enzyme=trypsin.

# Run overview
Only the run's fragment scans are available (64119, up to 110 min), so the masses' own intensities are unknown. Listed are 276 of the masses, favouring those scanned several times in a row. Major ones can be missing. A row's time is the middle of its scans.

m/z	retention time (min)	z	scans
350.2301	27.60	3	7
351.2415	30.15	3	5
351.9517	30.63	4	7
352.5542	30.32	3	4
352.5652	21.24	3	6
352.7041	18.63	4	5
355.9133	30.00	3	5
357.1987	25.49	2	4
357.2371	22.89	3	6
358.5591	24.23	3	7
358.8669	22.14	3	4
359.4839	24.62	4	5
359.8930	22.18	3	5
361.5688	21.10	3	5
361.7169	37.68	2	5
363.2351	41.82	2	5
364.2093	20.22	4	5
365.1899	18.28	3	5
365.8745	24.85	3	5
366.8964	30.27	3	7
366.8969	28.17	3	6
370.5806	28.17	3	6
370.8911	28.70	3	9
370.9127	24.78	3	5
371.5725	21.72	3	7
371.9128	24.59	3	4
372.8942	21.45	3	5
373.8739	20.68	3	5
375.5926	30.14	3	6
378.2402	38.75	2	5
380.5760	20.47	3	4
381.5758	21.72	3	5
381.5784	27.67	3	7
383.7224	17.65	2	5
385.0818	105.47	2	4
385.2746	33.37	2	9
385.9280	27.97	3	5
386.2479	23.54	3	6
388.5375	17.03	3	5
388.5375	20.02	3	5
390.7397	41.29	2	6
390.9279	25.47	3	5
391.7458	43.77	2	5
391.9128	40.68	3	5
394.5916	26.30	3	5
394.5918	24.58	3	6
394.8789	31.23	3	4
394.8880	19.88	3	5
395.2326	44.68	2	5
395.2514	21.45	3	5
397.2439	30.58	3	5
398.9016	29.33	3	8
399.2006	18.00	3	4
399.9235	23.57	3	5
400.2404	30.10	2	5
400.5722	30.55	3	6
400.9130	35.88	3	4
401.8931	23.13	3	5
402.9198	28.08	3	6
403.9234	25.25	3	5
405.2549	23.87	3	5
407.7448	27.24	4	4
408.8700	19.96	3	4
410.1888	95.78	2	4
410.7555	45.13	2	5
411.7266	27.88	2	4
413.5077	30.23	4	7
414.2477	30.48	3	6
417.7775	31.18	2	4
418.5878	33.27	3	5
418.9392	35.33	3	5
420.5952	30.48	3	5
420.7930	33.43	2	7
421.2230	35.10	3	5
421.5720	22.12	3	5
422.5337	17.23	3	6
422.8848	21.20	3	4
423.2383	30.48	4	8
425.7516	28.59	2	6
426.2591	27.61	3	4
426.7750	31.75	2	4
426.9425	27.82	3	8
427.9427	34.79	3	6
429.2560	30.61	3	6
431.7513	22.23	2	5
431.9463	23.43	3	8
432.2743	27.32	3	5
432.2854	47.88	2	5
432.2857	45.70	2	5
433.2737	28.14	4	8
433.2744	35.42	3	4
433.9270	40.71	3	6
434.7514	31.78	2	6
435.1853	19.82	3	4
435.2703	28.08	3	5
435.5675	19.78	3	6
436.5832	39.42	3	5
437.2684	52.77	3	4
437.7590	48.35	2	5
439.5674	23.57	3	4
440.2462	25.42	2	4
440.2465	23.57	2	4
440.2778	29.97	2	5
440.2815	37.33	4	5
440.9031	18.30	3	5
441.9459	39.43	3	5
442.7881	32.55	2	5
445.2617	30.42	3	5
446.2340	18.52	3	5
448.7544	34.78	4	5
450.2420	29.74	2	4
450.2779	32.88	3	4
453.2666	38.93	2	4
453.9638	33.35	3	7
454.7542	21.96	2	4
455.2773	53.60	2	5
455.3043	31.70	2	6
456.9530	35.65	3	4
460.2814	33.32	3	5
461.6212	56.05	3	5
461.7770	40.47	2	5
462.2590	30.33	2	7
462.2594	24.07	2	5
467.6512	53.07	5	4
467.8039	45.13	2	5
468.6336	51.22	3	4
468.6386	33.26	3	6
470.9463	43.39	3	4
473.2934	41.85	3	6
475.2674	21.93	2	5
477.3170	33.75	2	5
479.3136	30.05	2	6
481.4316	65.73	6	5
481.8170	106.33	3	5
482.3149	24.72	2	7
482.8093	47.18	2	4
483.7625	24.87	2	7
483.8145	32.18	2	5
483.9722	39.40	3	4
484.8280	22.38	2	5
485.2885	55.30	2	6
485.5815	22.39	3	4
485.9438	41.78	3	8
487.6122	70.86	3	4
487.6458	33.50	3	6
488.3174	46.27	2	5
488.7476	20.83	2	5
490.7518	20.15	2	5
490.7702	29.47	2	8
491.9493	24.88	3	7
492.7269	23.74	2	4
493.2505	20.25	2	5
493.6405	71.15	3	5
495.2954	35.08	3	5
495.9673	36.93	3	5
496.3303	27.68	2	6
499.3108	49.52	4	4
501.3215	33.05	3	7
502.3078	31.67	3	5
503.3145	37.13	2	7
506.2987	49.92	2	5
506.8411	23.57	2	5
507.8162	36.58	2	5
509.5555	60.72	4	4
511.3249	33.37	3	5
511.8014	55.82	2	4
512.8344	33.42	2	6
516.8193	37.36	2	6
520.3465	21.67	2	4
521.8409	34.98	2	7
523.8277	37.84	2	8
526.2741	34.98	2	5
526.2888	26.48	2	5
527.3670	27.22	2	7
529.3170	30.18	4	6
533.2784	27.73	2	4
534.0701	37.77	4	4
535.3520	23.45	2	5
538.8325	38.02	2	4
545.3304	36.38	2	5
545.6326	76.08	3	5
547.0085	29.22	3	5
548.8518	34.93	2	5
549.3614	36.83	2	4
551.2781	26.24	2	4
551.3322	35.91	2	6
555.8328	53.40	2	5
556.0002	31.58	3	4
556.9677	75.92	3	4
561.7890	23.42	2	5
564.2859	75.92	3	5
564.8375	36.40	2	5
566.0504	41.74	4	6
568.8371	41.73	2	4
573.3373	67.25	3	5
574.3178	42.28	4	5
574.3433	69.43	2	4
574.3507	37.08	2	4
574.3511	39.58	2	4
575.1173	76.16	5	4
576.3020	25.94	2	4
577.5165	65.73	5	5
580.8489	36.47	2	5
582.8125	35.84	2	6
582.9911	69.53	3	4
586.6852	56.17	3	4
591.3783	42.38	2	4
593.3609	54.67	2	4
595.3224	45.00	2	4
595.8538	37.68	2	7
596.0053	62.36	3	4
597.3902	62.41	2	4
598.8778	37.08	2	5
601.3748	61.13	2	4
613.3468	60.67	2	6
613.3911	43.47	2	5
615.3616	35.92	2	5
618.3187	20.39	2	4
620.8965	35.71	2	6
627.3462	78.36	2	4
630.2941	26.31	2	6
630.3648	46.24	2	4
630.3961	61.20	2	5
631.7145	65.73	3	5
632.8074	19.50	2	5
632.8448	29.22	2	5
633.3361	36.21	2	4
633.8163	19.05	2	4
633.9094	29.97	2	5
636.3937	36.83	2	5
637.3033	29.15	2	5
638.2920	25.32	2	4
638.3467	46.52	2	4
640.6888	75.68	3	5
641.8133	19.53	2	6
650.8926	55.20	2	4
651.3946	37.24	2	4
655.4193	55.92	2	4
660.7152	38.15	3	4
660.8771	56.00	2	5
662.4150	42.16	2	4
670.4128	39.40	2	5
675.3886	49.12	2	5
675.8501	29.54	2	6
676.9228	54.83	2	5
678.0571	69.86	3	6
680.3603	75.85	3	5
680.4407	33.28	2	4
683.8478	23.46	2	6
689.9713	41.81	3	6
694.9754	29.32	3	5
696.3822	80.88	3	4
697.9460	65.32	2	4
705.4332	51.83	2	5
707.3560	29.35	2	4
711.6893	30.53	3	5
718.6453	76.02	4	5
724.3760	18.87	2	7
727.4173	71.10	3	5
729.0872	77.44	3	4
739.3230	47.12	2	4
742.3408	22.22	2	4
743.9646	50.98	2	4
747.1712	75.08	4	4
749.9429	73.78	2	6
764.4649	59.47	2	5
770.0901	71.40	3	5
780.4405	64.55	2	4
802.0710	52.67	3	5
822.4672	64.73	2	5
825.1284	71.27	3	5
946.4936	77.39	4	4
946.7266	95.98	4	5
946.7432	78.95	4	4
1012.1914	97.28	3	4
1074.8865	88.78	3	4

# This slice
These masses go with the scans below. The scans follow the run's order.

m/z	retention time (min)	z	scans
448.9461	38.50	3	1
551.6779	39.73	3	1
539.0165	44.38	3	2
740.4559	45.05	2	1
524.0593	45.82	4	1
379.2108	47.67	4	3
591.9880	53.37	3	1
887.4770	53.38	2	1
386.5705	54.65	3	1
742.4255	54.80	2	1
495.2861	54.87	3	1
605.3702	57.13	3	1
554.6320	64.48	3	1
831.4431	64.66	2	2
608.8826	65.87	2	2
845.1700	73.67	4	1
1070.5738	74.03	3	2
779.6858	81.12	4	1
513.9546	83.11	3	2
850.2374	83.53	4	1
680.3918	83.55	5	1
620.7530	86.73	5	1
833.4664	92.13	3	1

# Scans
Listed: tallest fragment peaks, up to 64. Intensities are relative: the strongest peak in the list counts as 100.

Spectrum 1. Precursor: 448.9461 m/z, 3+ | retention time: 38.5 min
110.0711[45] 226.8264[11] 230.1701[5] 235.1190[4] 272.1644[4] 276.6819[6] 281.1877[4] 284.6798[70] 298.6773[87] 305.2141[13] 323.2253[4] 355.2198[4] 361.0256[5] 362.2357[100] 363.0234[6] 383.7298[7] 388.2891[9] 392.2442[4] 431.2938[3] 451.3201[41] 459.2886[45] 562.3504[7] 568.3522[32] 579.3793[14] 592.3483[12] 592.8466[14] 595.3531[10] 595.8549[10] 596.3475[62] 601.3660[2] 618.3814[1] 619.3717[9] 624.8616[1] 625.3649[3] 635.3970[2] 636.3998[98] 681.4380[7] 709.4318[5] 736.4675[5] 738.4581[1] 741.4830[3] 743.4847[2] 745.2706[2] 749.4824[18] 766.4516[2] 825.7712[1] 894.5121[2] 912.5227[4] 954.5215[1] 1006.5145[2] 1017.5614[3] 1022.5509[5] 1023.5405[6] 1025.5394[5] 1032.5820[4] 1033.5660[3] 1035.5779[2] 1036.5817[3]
Ranked matches:
1. (+304.21)-GPHIGQK(+304.21) 0.99
Matched peaks:
451.3201	y1
579.3793	y2
636.3998	y3
749.4824	y4
362.2357	b1
459.2886	b2
596.3475	b3
298.6773	b3^2
709.4318	b4
355.2198	b4^2
766.4516	b5
383.7298	b5^2
894.5121	b6
562.3504	y2-17
619.3717	y3-17
431.2938	a2
568.3522	a3
681.4380	a4
738.4581	a5
235.1190	internal PH
110.0711	immonium H
305.2141	intact tag

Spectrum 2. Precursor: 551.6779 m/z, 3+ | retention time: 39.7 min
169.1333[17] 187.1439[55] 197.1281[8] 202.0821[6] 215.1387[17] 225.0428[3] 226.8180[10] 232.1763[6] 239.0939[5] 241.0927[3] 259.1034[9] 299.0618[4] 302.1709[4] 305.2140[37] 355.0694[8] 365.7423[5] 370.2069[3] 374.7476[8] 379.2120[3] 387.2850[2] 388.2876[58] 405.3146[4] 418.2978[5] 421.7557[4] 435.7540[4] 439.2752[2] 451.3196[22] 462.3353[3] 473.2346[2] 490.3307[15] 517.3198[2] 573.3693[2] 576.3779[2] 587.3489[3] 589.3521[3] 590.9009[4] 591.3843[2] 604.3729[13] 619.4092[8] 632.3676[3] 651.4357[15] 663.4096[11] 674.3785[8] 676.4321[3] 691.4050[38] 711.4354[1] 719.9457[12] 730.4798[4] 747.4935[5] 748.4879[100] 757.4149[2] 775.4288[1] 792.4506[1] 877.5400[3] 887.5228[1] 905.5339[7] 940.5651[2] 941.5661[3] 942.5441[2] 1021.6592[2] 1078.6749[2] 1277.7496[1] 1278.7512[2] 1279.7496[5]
Ranked matches:
1. TLSNGK(+304.21)PVTK(+304.21) 0.99
Matched peaks:
451.3196	y1
651.4357	y3
748.4879	y4
374.7476	y4^2
590.9009	y5^2
619.4092	y6^2
676.4321	y7^2
719.9457	y8^2
215.1387	b2
302.1709	b3
473.2346	b5
905.5339	b6
730.4798	y4-18
365.7423	y4-18^2
711.4354	y8-17^2
197.1281	b2-18
887.5228	b6-18
187.1439	a2
877.5400	a6
202.0821	internal SN
241.0927	internal SNG-18
259.1034	internal SNG
462.3353	internal GK(+304.21)-28
490.3307	internal GK(+304.21)
604.3729	internal NGK(+304.21)
691.4050	internal SNGK(+304.21)
305.2140	intact tag

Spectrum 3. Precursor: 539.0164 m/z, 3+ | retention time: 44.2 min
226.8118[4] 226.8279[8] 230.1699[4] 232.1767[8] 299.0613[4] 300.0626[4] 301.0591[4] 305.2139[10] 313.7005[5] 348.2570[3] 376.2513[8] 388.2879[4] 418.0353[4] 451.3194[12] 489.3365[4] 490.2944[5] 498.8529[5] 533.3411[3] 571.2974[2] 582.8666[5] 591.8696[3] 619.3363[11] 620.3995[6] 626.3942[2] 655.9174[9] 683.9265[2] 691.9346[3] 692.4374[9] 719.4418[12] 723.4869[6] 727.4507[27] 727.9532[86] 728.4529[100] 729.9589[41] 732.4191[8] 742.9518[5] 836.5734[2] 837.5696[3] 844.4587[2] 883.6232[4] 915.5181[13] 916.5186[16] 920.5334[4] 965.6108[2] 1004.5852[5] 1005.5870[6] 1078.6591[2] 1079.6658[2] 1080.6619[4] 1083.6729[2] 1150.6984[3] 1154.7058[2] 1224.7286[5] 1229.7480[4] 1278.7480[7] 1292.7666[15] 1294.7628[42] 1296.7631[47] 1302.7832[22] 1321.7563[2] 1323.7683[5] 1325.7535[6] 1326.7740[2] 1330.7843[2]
Ranked matches:
1. (+304.21)-ALEGGK(+304.21)K(+304.21) 0.85
Matched peaks:
451.3194	y1
883.6232	y2
620.3995	y6^2
376.2513	b1
489.3365	b2
732.4191	b5
582.8666	b6^2
348.2570	a1
533.3411	precursor-17^3
305.2139	intact tag

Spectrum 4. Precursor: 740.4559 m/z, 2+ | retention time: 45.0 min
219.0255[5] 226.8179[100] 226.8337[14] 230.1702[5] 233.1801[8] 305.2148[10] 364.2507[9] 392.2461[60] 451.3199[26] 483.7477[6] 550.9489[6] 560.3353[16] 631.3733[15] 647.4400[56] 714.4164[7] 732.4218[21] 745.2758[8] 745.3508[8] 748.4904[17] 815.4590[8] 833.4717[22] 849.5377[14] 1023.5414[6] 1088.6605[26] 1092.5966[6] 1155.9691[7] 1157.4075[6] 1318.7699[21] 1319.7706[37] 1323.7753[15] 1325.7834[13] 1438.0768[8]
Ranked matches:
1. (+304.21)-SPAATTPVK(+304.21) 0.99
Matched peaks:
451.3199	y1
647.4400	y3
748.4904	y4
849.5377	y5
1088.6605	y8
392.2461	b1
560.3353	b3
631.3733	b4
732.4218	b5
833.4717	b6
714.4164	b5-18
815.4590	b6-18
364.2507	a1
305.2148	intact tag

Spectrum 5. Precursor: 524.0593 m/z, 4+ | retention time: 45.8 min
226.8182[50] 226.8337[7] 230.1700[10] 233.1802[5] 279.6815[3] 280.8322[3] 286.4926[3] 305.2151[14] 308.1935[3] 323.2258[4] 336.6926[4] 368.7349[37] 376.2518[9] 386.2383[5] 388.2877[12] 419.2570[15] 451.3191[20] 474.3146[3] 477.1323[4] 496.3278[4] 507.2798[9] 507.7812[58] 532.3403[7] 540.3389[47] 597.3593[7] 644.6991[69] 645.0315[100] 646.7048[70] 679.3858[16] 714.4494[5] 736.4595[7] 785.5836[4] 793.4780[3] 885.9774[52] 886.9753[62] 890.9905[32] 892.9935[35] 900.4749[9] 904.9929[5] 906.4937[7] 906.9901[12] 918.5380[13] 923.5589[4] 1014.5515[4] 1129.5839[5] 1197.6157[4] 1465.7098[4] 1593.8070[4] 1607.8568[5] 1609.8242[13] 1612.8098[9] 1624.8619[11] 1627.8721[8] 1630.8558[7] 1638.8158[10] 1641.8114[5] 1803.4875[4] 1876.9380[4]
Ranked matches:
1. (+304.21)-NLK(+304.21)DYDK(+304.21)ER 0.99
Matched peaks:
736.4595	y3
368.7349	y3^2
1014.5515	y5
507.7812	y5^2
1129.5839	y6
419.2570	b1
532.3403	b2
540.3389	b4^2
679.3858	b6^2
597.3593	b7^3
474.3146	b3-17^2
305.2151	intact tag

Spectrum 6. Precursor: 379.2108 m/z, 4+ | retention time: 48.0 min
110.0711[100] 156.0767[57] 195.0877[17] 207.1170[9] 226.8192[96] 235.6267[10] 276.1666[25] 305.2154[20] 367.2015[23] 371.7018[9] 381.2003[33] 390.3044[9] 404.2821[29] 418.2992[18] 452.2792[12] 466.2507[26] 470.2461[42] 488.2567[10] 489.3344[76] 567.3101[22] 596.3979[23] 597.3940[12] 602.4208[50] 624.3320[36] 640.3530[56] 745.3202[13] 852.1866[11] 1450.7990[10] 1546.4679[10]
Ranked matches:
1. (+304.21)-FDGHIGIGHTR 0.99
Matched peaks:
276.1666	y2
207.1170	y3^2
470.2461	y4
235.6267	y4^2
640.3530	y6
452.2792	b1
567.3101	b2
624.3320	b3
381.2003	b4^2
466.2507	b6^2
195.0877	internal GH
110.0711	immonium H
305.2154	intact tag

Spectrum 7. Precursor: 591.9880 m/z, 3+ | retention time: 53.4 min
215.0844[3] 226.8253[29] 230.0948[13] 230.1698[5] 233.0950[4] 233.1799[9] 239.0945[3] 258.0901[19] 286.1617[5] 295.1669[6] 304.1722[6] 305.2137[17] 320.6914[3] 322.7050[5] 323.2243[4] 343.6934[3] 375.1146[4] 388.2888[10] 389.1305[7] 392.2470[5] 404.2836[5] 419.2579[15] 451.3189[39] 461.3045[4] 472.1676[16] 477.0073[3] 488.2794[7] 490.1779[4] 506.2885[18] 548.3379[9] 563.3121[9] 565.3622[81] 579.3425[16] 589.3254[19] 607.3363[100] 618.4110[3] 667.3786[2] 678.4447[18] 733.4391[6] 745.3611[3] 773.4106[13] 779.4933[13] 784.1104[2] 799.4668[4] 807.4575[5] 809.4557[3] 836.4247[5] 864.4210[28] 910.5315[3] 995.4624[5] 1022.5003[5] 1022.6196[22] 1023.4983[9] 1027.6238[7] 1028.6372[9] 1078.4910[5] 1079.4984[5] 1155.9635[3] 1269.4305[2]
Ranked matches:
1. (+304.21)-NSTPC(+57.02)MTINK(+304.21) 0.99
Matched peaks:
451.3189	y1
565.3622	y2
678.4447	y3
779.4933	y4
910.5315	y5
419.2579	b1
506.2885	b2
607.3363	b3
864.4210	b5
995.4624	b6
548.3379	y2-17
488.2794	b2-18
589.3254	b3-18
1078.4910	b7-18
579.3425	a3
836.4247	a5
215.0844	internal MT-18
230.0948	internal PC(+57.02)-28
233.0950	internal MT
258.0901	internal PC(+57.02)
389.1305	internal PC(+57.02)M
490.1779	internal TPC(+57.02)M
305.2137	intact tag
1079.4984	b7-18+i

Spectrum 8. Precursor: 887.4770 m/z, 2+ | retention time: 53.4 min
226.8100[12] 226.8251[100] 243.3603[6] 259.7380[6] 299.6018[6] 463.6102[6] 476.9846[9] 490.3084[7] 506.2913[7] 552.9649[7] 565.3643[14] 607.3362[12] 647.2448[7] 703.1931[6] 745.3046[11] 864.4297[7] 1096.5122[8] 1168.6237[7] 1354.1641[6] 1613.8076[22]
The same neutral mass as scan 7, at another charge and at about the same time. Recurring here: scan 7's b2, b3, b5 and y2.
Ranked matches:
1. (+304.21)-NSTPC(+57.02)MTINK(+304.21) 0.99
Matched peaks:
565.3643	y2
506.2913	b2
607.3362	b3
864.4297	b5
1096.5122	b7

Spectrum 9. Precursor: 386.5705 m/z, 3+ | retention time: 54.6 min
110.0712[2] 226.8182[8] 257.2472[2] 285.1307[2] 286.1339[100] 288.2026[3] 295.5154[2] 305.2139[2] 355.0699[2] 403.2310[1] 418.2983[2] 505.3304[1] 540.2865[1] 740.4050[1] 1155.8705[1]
Ranked matches:
1. (+304.21)-ISLHDLR 0.90
Matched peaks:
288.2026	y2
403.2310	y3
540.2865	y4
740.4050	y6
418.2983	b1
505.3304	b2
110.0712	immonium H
305.2139	intact tag

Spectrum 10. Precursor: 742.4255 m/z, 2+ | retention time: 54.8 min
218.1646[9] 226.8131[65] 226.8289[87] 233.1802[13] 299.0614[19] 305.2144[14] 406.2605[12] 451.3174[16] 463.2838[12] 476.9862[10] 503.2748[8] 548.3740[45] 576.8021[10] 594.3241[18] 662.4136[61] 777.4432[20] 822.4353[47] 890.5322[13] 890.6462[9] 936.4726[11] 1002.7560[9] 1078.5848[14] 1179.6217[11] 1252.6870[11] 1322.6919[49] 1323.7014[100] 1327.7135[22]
Ranked matches:
1. (+304.21)-TGMLDGGPK(+304.21) 0.99
Matched peaks:
451.3174	y1
548.3740	y2
662.4136	y4
777.4432	y5
890.5322	y6
1078.5848	y8
406.2605	b1
463.2838	b2
594.3241	b3
822.4353	b5
936.4726	b7
305.2144	intact tag

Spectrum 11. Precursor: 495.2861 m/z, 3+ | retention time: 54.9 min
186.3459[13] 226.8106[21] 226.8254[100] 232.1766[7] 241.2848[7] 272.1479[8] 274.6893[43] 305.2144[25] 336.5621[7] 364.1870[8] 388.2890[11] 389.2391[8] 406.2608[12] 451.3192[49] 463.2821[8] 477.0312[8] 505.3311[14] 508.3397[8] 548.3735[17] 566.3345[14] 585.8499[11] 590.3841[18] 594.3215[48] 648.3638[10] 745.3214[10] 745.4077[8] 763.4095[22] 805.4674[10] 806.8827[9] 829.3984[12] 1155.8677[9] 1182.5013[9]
The same neutral mass as scan 10, at another charge and at about the same time. Shared peaks include scan 10's b1, b2, b3, y1 and y2.
Ranked matches:
1. (+304.21)-TGMLDGGPK(+304.21) 0.98
Matched peaks:
451.3192	y1
548.3735	y2
274.6893	y2^2
406.2608	b1
463.2821	b2
594.3215	b3
305.2144	intact tag

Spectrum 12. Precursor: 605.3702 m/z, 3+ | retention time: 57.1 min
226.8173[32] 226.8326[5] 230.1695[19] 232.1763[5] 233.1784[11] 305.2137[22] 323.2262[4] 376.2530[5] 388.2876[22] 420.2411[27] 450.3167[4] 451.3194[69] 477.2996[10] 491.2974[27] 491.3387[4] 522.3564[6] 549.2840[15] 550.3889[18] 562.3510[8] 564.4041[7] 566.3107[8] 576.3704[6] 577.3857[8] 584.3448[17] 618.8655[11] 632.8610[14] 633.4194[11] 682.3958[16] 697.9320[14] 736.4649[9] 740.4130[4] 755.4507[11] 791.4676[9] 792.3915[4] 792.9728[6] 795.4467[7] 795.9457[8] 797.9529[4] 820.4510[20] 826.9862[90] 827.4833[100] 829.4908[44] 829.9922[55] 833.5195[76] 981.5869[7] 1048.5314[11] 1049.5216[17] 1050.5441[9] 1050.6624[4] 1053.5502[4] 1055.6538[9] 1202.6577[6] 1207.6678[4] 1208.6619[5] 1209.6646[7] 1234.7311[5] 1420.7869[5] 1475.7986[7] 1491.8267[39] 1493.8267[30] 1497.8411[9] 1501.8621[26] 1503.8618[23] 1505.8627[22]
Ranked matches:
1. (+304.21)-DEK(+304.21)PWVK(+304.21) 0.99
Matched peaks:
451.3194	y1
550.3889	y2
736.4649	y3
833.5195	y4
633.4194	y5^2
697.9320	y6^2
420.2411	b1
549.2840	b2
981.5869	b3
491.2974	b3^2
632.8610	b5^2
682.3958	b6^2
305.2137	intact tag

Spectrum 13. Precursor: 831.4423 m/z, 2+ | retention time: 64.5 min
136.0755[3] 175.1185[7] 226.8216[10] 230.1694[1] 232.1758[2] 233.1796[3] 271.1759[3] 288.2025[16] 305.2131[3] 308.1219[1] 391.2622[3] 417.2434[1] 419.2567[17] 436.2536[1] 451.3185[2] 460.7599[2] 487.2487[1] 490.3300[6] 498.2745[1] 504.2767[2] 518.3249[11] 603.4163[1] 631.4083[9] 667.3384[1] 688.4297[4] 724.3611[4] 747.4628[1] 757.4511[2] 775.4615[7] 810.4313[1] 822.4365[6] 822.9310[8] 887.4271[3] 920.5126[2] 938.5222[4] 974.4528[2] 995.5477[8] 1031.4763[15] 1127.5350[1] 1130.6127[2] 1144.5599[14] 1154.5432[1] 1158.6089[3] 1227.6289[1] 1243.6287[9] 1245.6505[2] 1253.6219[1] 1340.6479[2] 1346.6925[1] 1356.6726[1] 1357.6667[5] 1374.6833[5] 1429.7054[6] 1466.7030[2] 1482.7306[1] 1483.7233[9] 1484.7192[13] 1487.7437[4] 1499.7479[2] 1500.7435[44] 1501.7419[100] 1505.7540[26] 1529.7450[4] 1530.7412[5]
Ranked matches:
1. (+304.21)-NVLGSYGYSEIR 0.99
Matched peaks:
175.1185	y1
288.2025	y2
417.2434	y3
504.2767	y4
667.3384	y5
724.3611	y6
887.4271	y7
974.4528	y8
1031.4763	y9
1144.5599	y10
1243.6287	y11
419.2567	b1
518.3249	b2
631.4083	b3
688.4297	b4
775.4615	b5
938.5222	b6
995.5477	b7
1158.6089	b8
1245.6505	b9
1374.6833	b10
271.1759	y2-17
487.2487	y4-17
1127.5350	y10-17
757.4511	b5-18
920.5126	b6-18
1227.6289	b9-18
1356.6726	b10-18
1357.6667	b10-17
391.2622	a1
490.3300	a2
603.4163	a3
747.4628	a5
1130.6127	a8
1346.6925	a10
822.4365	precursor-18^2
822.9310	precursor-17^2
308.1219	internal GSY
136.0755	immonium Y
305.2131	intact tag

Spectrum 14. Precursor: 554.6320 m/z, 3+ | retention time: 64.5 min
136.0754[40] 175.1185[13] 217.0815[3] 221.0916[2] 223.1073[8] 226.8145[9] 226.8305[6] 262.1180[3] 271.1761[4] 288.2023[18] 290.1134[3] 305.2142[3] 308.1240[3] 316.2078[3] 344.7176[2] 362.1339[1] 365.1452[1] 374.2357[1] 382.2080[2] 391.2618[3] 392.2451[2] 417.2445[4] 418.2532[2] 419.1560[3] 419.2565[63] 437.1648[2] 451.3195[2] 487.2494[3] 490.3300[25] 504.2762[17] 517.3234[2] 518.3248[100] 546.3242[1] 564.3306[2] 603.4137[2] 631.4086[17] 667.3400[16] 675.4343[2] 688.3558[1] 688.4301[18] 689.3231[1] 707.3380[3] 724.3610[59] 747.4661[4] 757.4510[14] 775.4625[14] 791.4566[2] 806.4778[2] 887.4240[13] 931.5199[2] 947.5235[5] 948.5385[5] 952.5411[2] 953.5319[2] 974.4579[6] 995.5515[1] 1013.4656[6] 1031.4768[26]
The same neutral mass as scan 13, in a different charge state and at about the same time. Shared peaks include scan 13's y2, y3, y4, y5, y6, y7, y8 and y9.
Ranked matches:
1. (+304.21)-NVLGSYGYSEIR 0.99
Matched peaks:
175.1185	y1
288.2023	y2
417.2445	y3
504.2762	y4
667.3400	y5
724.3610	y6
887.4240	y7
974.4579	y8
1031.4768	y9
419.2565	b1
518.3248	b2
631.4086	b3
688.4301	b4
775.4625	b5
995.5515	b7
271.1761	y2-17
487.2494	y4-17
707.3380	y6-17
1013.4656	y9-18
757.4510	b5-18
391.2618	a1
490.3300	a2
603.4137	a3
747.4661	a5
217.0815	internal SE
221.0916	internal YG
290.1134	internal GSY-18
308.1240	internal GSY
365.1452	internal GSYG
437.1648	internal GYSE
136.0754	immonium Y
305.2142	intact tag

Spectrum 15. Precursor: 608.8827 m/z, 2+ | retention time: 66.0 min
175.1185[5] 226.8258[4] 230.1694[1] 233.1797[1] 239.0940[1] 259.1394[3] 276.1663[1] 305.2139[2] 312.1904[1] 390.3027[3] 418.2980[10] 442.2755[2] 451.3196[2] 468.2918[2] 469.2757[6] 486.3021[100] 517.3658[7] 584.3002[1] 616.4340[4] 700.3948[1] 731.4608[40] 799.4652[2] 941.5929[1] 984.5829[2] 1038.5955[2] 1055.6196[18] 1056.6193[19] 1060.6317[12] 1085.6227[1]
Ranked matches:
1. (+304.21)-LVVDPITR 0.99
Matched peaks:
175.1185	y1
276.1663	y2
486.3021	y4
700.3948	y6
799.4652	y7
418.2980	b1
517.3658	b2
616.4340	b3
731.4608	b4
941.5929	b6
259.1394	y2-17
468.2918	y4-18
469.2757	y4-17
584.3002	y5-17
390.3027	a1
312.1904	internal PIT
305.2139	intact tag

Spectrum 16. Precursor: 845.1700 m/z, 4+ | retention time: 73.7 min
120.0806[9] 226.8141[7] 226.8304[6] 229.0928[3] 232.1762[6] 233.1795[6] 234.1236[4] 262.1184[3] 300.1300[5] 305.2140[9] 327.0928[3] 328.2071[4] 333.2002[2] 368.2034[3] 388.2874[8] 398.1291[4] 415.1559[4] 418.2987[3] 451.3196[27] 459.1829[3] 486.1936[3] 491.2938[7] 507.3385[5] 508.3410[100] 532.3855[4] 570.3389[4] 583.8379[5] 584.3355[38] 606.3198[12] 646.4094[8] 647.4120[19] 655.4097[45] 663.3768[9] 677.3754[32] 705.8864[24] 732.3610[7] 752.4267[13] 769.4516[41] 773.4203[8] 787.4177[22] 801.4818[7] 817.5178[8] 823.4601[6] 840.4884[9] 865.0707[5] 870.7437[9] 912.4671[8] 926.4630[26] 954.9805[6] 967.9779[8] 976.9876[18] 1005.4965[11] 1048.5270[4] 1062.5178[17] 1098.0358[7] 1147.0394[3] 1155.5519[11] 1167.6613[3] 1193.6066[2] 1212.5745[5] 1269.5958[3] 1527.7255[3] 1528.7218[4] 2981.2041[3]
Ranked matches:
1. (+304.21)-WDEK(+304.21)WGYDYTGNADNNANFGK(+304.21) 0.99
Matched peaks:
451.3196	y1
508.3410	y2
655.4097	y3
328.2071	y3^2
769.4516	y4
840.4884	y5
491.2938	b1
606.3198	b2
1167.6613	b4
584.3355	b4^2
677.3754	b5^2
705.8864	b6^2
787.4177	b7^2
926.4630	b9^2
976.9876	b10^2
1005.4965	b11^2
1062.5178	b12^2
1098.0358	b13^2
1155.5519	b14^2
1212.5745	b15^2
1269.5958	b16^2
752.4267	y4-17
823.4601	y5-17
967.9779	b10-18^2
1147.0394	b14-17^2
229.0928	internal NN
234.1236	internal NF-28
262.1184	internal NF
300.1300	internal NNA
415.1559	internal NADN
120.0806	immonium F
305.2140	intact tag

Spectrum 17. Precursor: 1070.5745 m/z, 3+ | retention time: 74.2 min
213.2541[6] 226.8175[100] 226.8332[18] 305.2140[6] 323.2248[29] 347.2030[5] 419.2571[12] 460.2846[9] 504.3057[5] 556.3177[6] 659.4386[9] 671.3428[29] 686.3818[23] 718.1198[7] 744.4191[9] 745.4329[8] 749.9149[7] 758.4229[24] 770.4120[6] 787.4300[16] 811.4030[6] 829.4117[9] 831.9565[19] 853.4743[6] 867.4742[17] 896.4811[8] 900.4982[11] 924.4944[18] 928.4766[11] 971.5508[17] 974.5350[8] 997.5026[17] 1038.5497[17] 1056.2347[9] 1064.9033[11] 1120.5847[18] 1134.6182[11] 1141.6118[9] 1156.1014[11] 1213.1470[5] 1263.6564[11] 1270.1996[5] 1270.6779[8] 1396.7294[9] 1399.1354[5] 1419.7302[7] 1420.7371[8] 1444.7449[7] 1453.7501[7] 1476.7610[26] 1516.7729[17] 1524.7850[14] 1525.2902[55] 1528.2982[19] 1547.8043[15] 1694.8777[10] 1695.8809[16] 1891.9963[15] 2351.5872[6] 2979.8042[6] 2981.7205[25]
Ranked matches: none found

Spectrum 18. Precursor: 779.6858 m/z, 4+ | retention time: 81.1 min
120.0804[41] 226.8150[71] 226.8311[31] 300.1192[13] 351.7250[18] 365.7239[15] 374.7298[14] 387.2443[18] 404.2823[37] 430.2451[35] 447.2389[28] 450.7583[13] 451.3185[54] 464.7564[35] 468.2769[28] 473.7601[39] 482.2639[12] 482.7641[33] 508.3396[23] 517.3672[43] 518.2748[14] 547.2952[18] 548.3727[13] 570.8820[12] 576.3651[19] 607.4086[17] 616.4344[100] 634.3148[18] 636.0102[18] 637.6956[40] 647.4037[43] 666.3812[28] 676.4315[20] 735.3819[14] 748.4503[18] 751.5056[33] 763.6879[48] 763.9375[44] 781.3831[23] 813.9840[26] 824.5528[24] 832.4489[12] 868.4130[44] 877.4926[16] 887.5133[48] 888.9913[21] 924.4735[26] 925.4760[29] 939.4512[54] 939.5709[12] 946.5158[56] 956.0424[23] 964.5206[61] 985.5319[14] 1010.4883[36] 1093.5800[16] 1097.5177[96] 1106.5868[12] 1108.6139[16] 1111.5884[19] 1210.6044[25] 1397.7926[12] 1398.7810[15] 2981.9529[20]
Ranked matches:
1. (+304.21)-AM(+15.99)IEAGAAAVHFEDQ(+0.98)LASVK(+304.21)K(+304.21) 0.80
Matched peaks:
451.3185	y1
570.8820	y5^2
813.9840	y9^2
887.5133	y10^2
956.0424	y11^2
637.6956	y11^3
1106.5868	b9
763.6879	precursor-64^4
120.0804	immonium F
763.9375	precursor-64^4+i

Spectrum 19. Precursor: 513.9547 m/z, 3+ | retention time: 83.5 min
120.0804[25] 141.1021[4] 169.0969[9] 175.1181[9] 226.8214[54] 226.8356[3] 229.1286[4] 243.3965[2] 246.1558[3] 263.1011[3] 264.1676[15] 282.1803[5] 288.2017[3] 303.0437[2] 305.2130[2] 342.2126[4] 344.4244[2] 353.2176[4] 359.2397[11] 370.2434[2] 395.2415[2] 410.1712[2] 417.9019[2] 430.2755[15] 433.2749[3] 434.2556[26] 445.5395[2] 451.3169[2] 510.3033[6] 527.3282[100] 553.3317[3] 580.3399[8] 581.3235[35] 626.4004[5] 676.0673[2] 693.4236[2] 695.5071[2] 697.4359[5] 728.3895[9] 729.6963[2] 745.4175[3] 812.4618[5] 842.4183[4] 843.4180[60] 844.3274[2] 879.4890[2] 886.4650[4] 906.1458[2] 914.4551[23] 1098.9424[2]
Ranked matches:
1. (+304.21)-EFFDAVPALAR 0.99
Matched peaks:
175.1181	y1
246.1558	y2
359.2397	y3
430.2755	y4
527.3282	y5
264.1676	y5^2
626.4004	y6
697.4359	y7
812.4618	y8
434.2556	b1
581.3235	b2
728.3895	b3
843.4180	b4
914.4551	b5
229.1286	y2-17
342.2126	y3-17
510.3033	y5-17
553.3317	a2
886.4650	a5
141.1021	internal PA-28
169.0969	internal PA
263.1011	internal FD
282.1803	internal PAL
353.2176	internal PALA
410.1712	internal FFD
120.0804	immonium F
305.2130	intact tag

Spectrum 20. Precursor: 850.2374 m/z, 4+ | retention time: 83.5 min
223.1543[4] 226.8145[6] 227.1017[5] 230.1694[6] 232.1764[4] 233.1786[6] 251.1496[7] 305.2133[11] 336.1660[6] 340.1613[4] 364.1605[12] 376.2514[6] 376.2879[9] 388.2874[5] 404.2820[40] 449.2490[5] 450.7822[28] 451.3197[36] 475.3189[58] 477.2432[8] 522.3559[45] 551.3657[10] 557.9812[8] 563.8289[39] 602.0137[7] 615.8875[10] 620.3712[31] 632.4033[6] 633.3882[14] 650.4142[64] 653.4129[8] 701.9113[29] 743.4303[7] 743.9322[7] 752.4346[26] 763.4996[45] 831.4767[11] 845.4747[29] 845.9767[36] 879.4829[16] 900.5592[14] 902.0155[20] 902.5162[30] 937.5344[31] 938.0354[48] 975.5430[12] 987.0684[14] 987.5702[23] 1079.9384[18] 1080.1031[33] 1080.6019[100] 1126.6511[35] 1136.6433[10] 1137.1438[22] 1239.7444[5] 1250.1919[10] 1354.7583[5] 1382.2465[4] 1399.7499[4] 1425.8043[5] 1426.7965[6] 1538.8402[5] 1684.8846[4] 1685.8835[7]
Ranked matches:
1. (+304.21)-VAPPK(+304.21)EGDTWLAVADLPEHLQAK(+304.21) 0.99
Matched peaks:
451.3197	y1
522.3559	y2
650.4142	y3
763.4996	y4
900.5592	y5
450.7822	y5^2
1126.6511	y7
563.8289	y7^2
1239.7444	y8
620.3712	y8^2
1354.7583	y9
1425.8043	y10
404.2820	b1
475.3189	b2
551.3657	b5^2
615.8875	b6^2
701.9113	b8^2
752.4346	b9^2
845.4747	b10^2
902.0155	b11^2
937.5344	b12^2
987.0684	b13^2
1080.1031	b15^2
1136.6433	b16^2
632.4033	y3-18
633.3882	y3-17
743.4303	b9-18^2
376.2879	a1
845.9767	precursor-17^4
223.1543	internal HL-28
227.1017	internal PE
251.1496	internal HL
364.1605	internal PEH
477.2432	internal LPEH
305.2133	intact tag
743.9322	b9-18^2+i
902.5162	b11^2+i
938.0354	b12^2+i
987.5702	b13^2+i
1137.1438	b16^2+i
1426.7965	y10+i

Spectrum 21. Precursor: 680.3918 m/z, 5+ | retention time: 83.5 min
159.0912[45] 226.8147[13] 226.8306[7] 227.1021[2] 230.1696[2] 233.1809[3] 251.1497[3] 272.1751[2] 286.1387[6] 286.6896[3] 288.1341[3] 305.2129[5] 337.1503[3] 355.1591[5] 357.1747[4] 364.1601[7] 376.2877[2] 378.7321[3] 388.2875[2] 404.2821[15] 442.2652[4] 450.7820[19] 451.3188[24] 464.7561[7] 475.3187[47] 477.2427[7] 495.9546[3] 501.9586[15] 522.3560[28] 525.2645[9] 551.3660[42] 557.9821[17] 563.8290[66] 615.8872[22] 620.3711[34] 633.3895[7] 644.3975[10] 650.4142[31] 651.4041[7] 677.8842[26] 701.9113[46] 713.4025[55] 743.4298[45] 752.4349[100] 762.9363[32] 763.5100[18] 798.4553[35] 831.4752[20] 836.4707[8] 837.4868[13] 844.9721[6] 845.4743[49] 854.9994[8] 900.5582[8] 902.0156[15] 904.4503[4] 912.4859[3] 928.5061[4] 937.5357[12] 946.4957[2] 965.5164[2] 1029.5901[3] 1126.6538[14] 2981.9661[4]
Same neutral mass as scan 20, at another charge and at about the same time. Recurring here: scan 20's y1, y2, y3, y5, y5^2, y7, y7^2 and y8^2.
Ranked matches:
1. (+304.21)-VAPPK(+304.21)EGDTWLAVADLPEHLQAK(+304.21) 0.99
Matched peaks:
451.3188	y1
522.3560	y2
650.4142	y3
900.5582	y5
450.7820	y5^2
1029.5901	y6
1126.6538	y7
563.8290	y7^2
620.3711	y8^2
677.8842	y9^2
713.4025	y10^2
762.9363	y11^2
798.4553	y12^2
854.9994	y13^2
404.2821	b1
475.3187	b2
551.3660	b5^2
615.8872	b6^2
644.3975	b7^2
701.9113	b8^2
752.4349	b9^2
845.4743	b10^2
902.0156	b11^2
937.5357	b12^2
633.3895	y3-17
442.2652	y5-17^2
743.4298	b9-18^2
836.4707	b10-18^2
376.2877	a1
227.1021	internal PE
251.1497	internal HL
286.1387	internal VAD
288.1341	internal TW
357.1747	internal AVAD
364.1601	internal PEH
477.2427	internal LPEH
928.5061	internal PPK(+304.21)EGD
159.0912	immonium W
305.2129	intact tag

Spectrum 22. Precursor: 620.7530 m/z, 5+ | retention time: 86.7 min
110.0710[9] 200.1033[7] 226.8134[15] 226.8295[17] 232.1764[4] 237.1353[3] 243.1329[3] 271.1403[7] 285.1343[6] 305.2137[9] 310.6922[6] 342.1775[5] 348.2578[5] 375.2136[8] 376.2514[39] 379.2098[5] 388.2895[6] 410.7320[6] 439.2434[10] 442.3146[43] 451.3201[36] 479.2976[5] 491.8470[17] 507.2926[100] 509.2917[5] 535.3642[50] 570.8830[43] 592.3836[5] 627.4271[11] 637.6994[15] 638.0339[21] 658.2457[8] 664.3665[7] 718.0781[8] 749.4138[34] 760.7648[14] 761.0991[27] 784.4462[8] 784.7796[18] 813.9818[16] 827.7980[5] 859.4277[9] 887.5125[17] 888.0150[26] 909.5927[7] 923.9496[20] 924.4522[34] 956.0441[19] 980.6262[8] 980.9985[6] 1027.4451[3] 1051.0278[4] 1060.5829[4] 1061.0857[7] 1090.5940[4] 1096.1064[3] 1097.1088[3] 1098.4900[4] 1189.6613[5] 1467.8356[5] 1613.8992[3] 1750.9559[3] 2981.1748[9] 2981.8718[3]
Ranked matches:
1. (+304.21)-AMIEAGAAAVHFEDQ(+0.98)LASVK(+304.21)K(+304.21) 0.99
Matched peaks:
451.3201	y1
442.3146	y2^2
491.8470	y3^2
535.3642	y4^2
570.8830	y5^2
627.4271	y6^2
813.9818	y9^2
887.5125	y10^2
956.0441	y11^2
637.6994	y11^3
718.0781	y14^3
760.7648	y16^3
784.4462	y17^3
376.2514	b1
507.2926	b2
749.4138	b4
1090.5940	b9
1189.6613	b10
859.4277	b14^2
923.9496	b15^2
348.2578	a1
479.2976	a2
592.3836	a3
200.1033	internal AGA
237.1353	internal VH
243.1329	internal IE
271.1403	internal AGAA
285.1343	internal HF
379.2098	internal AAVH
110.0710	immonium H
305.2137	intact tag
638.0339	y11^3+i
761.0991	y16^3+i
784.7796	y17^3+i
888.0150	y10^2+i
924.4522	b15^2+i

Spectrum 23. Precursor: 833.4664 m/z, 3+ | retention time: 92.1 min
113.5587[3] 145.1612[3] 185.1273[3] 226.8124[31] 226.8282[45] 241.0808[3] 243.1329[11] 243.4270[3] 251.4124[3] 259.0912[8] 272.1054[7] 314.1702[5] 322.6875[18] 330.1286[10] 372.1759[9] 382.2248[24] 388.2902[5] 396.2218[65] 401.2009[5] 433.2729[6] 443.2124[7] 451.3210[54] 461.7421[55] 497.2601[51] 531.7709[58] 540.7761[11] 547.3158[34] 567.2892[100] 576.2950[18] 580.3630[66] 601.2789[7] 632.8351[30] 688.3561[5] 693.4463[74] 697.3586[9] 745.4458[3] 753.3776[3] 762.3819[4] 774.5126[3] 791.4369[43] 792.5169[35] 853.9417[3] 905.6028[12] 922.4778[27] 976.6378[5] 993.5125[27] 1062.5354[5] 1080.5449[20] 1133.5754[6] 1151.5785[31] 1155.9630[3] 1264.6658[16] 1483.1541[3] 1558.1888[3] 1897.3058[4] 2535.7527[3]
Ranked matches:
1. (+304.21)-QNPFMASAIEEALVLEK(+304.21) 0.99
Matched peaks:
451.3210	y1
580.3630	y2
693.4463	y3
792.5169	y4
905.6028	y5
976.6378	y6
433.2729	b1
547.3158	b2
791.4369	b4
922.4778	b5
993.5125	b6
1080.5449	b7
1151.5785	b8
1264.6658	b9
1062.5354	b7-18
1133.5754	b8-18
185.1273	internal AI
241.0808	internal EE-18
243.1329	internal IE
259.0912	internal EE
314.1702	internal AIE
330.1286	internal EEA
372.1759	internal IEE
401.2009	internal SAIE
443.2124	internal AIEE

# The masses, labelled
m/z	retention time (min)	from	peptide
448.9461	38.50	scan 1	(+304.21)-GPHIGQK(+304.21)
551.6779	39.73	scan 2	TLSNGK(+304.21)PVTK(+304.21)
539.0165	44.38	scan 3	(+304.21)-ALEGGK(+304.21)K(+304.21)
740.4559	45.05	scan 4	(+304.21)-SPAATTPVK(+304.21)
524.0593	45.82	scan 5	(+304.21)-NLK(+304.21)DYDK(+304.21)ER
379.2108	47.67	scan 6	(+304.21)-FDGHIGIGHTR
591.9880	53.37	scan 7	(+304.21)-NSTPC(+57.02)MTINK(+304.21)
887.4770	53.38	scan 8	(+304.21)-NSTPC(+57.02)MTINK(+304.21)
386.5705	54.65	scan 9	(+304.21)-ISLHDLR
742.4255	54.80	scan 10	(+304.21)-TGMLDGGPK(+304.21)
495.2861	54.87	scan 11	(+304.21)-TGMLDGGPK(+304.21)
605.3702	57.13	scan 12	(+304.21)-DEK(+304.21)PWVK(+304.21)
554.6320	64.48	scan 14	(+304.21)-NVLGSYGYSEIR
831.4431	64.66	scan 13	(+304.21)-NVLGSYGYSEIR
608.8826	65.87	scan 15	(+304.21)-LVVDPITR
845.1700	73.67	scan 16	(+304.21)-WDEK(+304.21)WGYDYTGNADNNANFGK(+304.21)
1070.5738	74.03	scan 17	not assigned
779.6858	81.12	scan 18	(+304.21)-AM(+15.99)IEAGAAAVHFEDQ(+0.98)LASVK(+304.21)K(+304.21) (uncertain)
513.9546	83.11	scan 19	(+304.21)-EFFDAVPALAR
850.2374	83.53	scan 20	(+304.21)-VAPPK(+304.21)EGDTWLAVADLPEHLQAK(+304.21)
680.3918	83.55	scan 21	(+304.21)-VAPPK(+304.21)EGDTWLAVADLPEHLQAK(+304.21)
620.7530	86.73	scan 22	(+304.21)-AMIEAGAAAVHFEDQ(+0.98)LASVK(+304.21)K(+304.21)
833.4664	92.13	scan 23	(+304.21)-QNPFMASAIEEALVLEK(+304.21)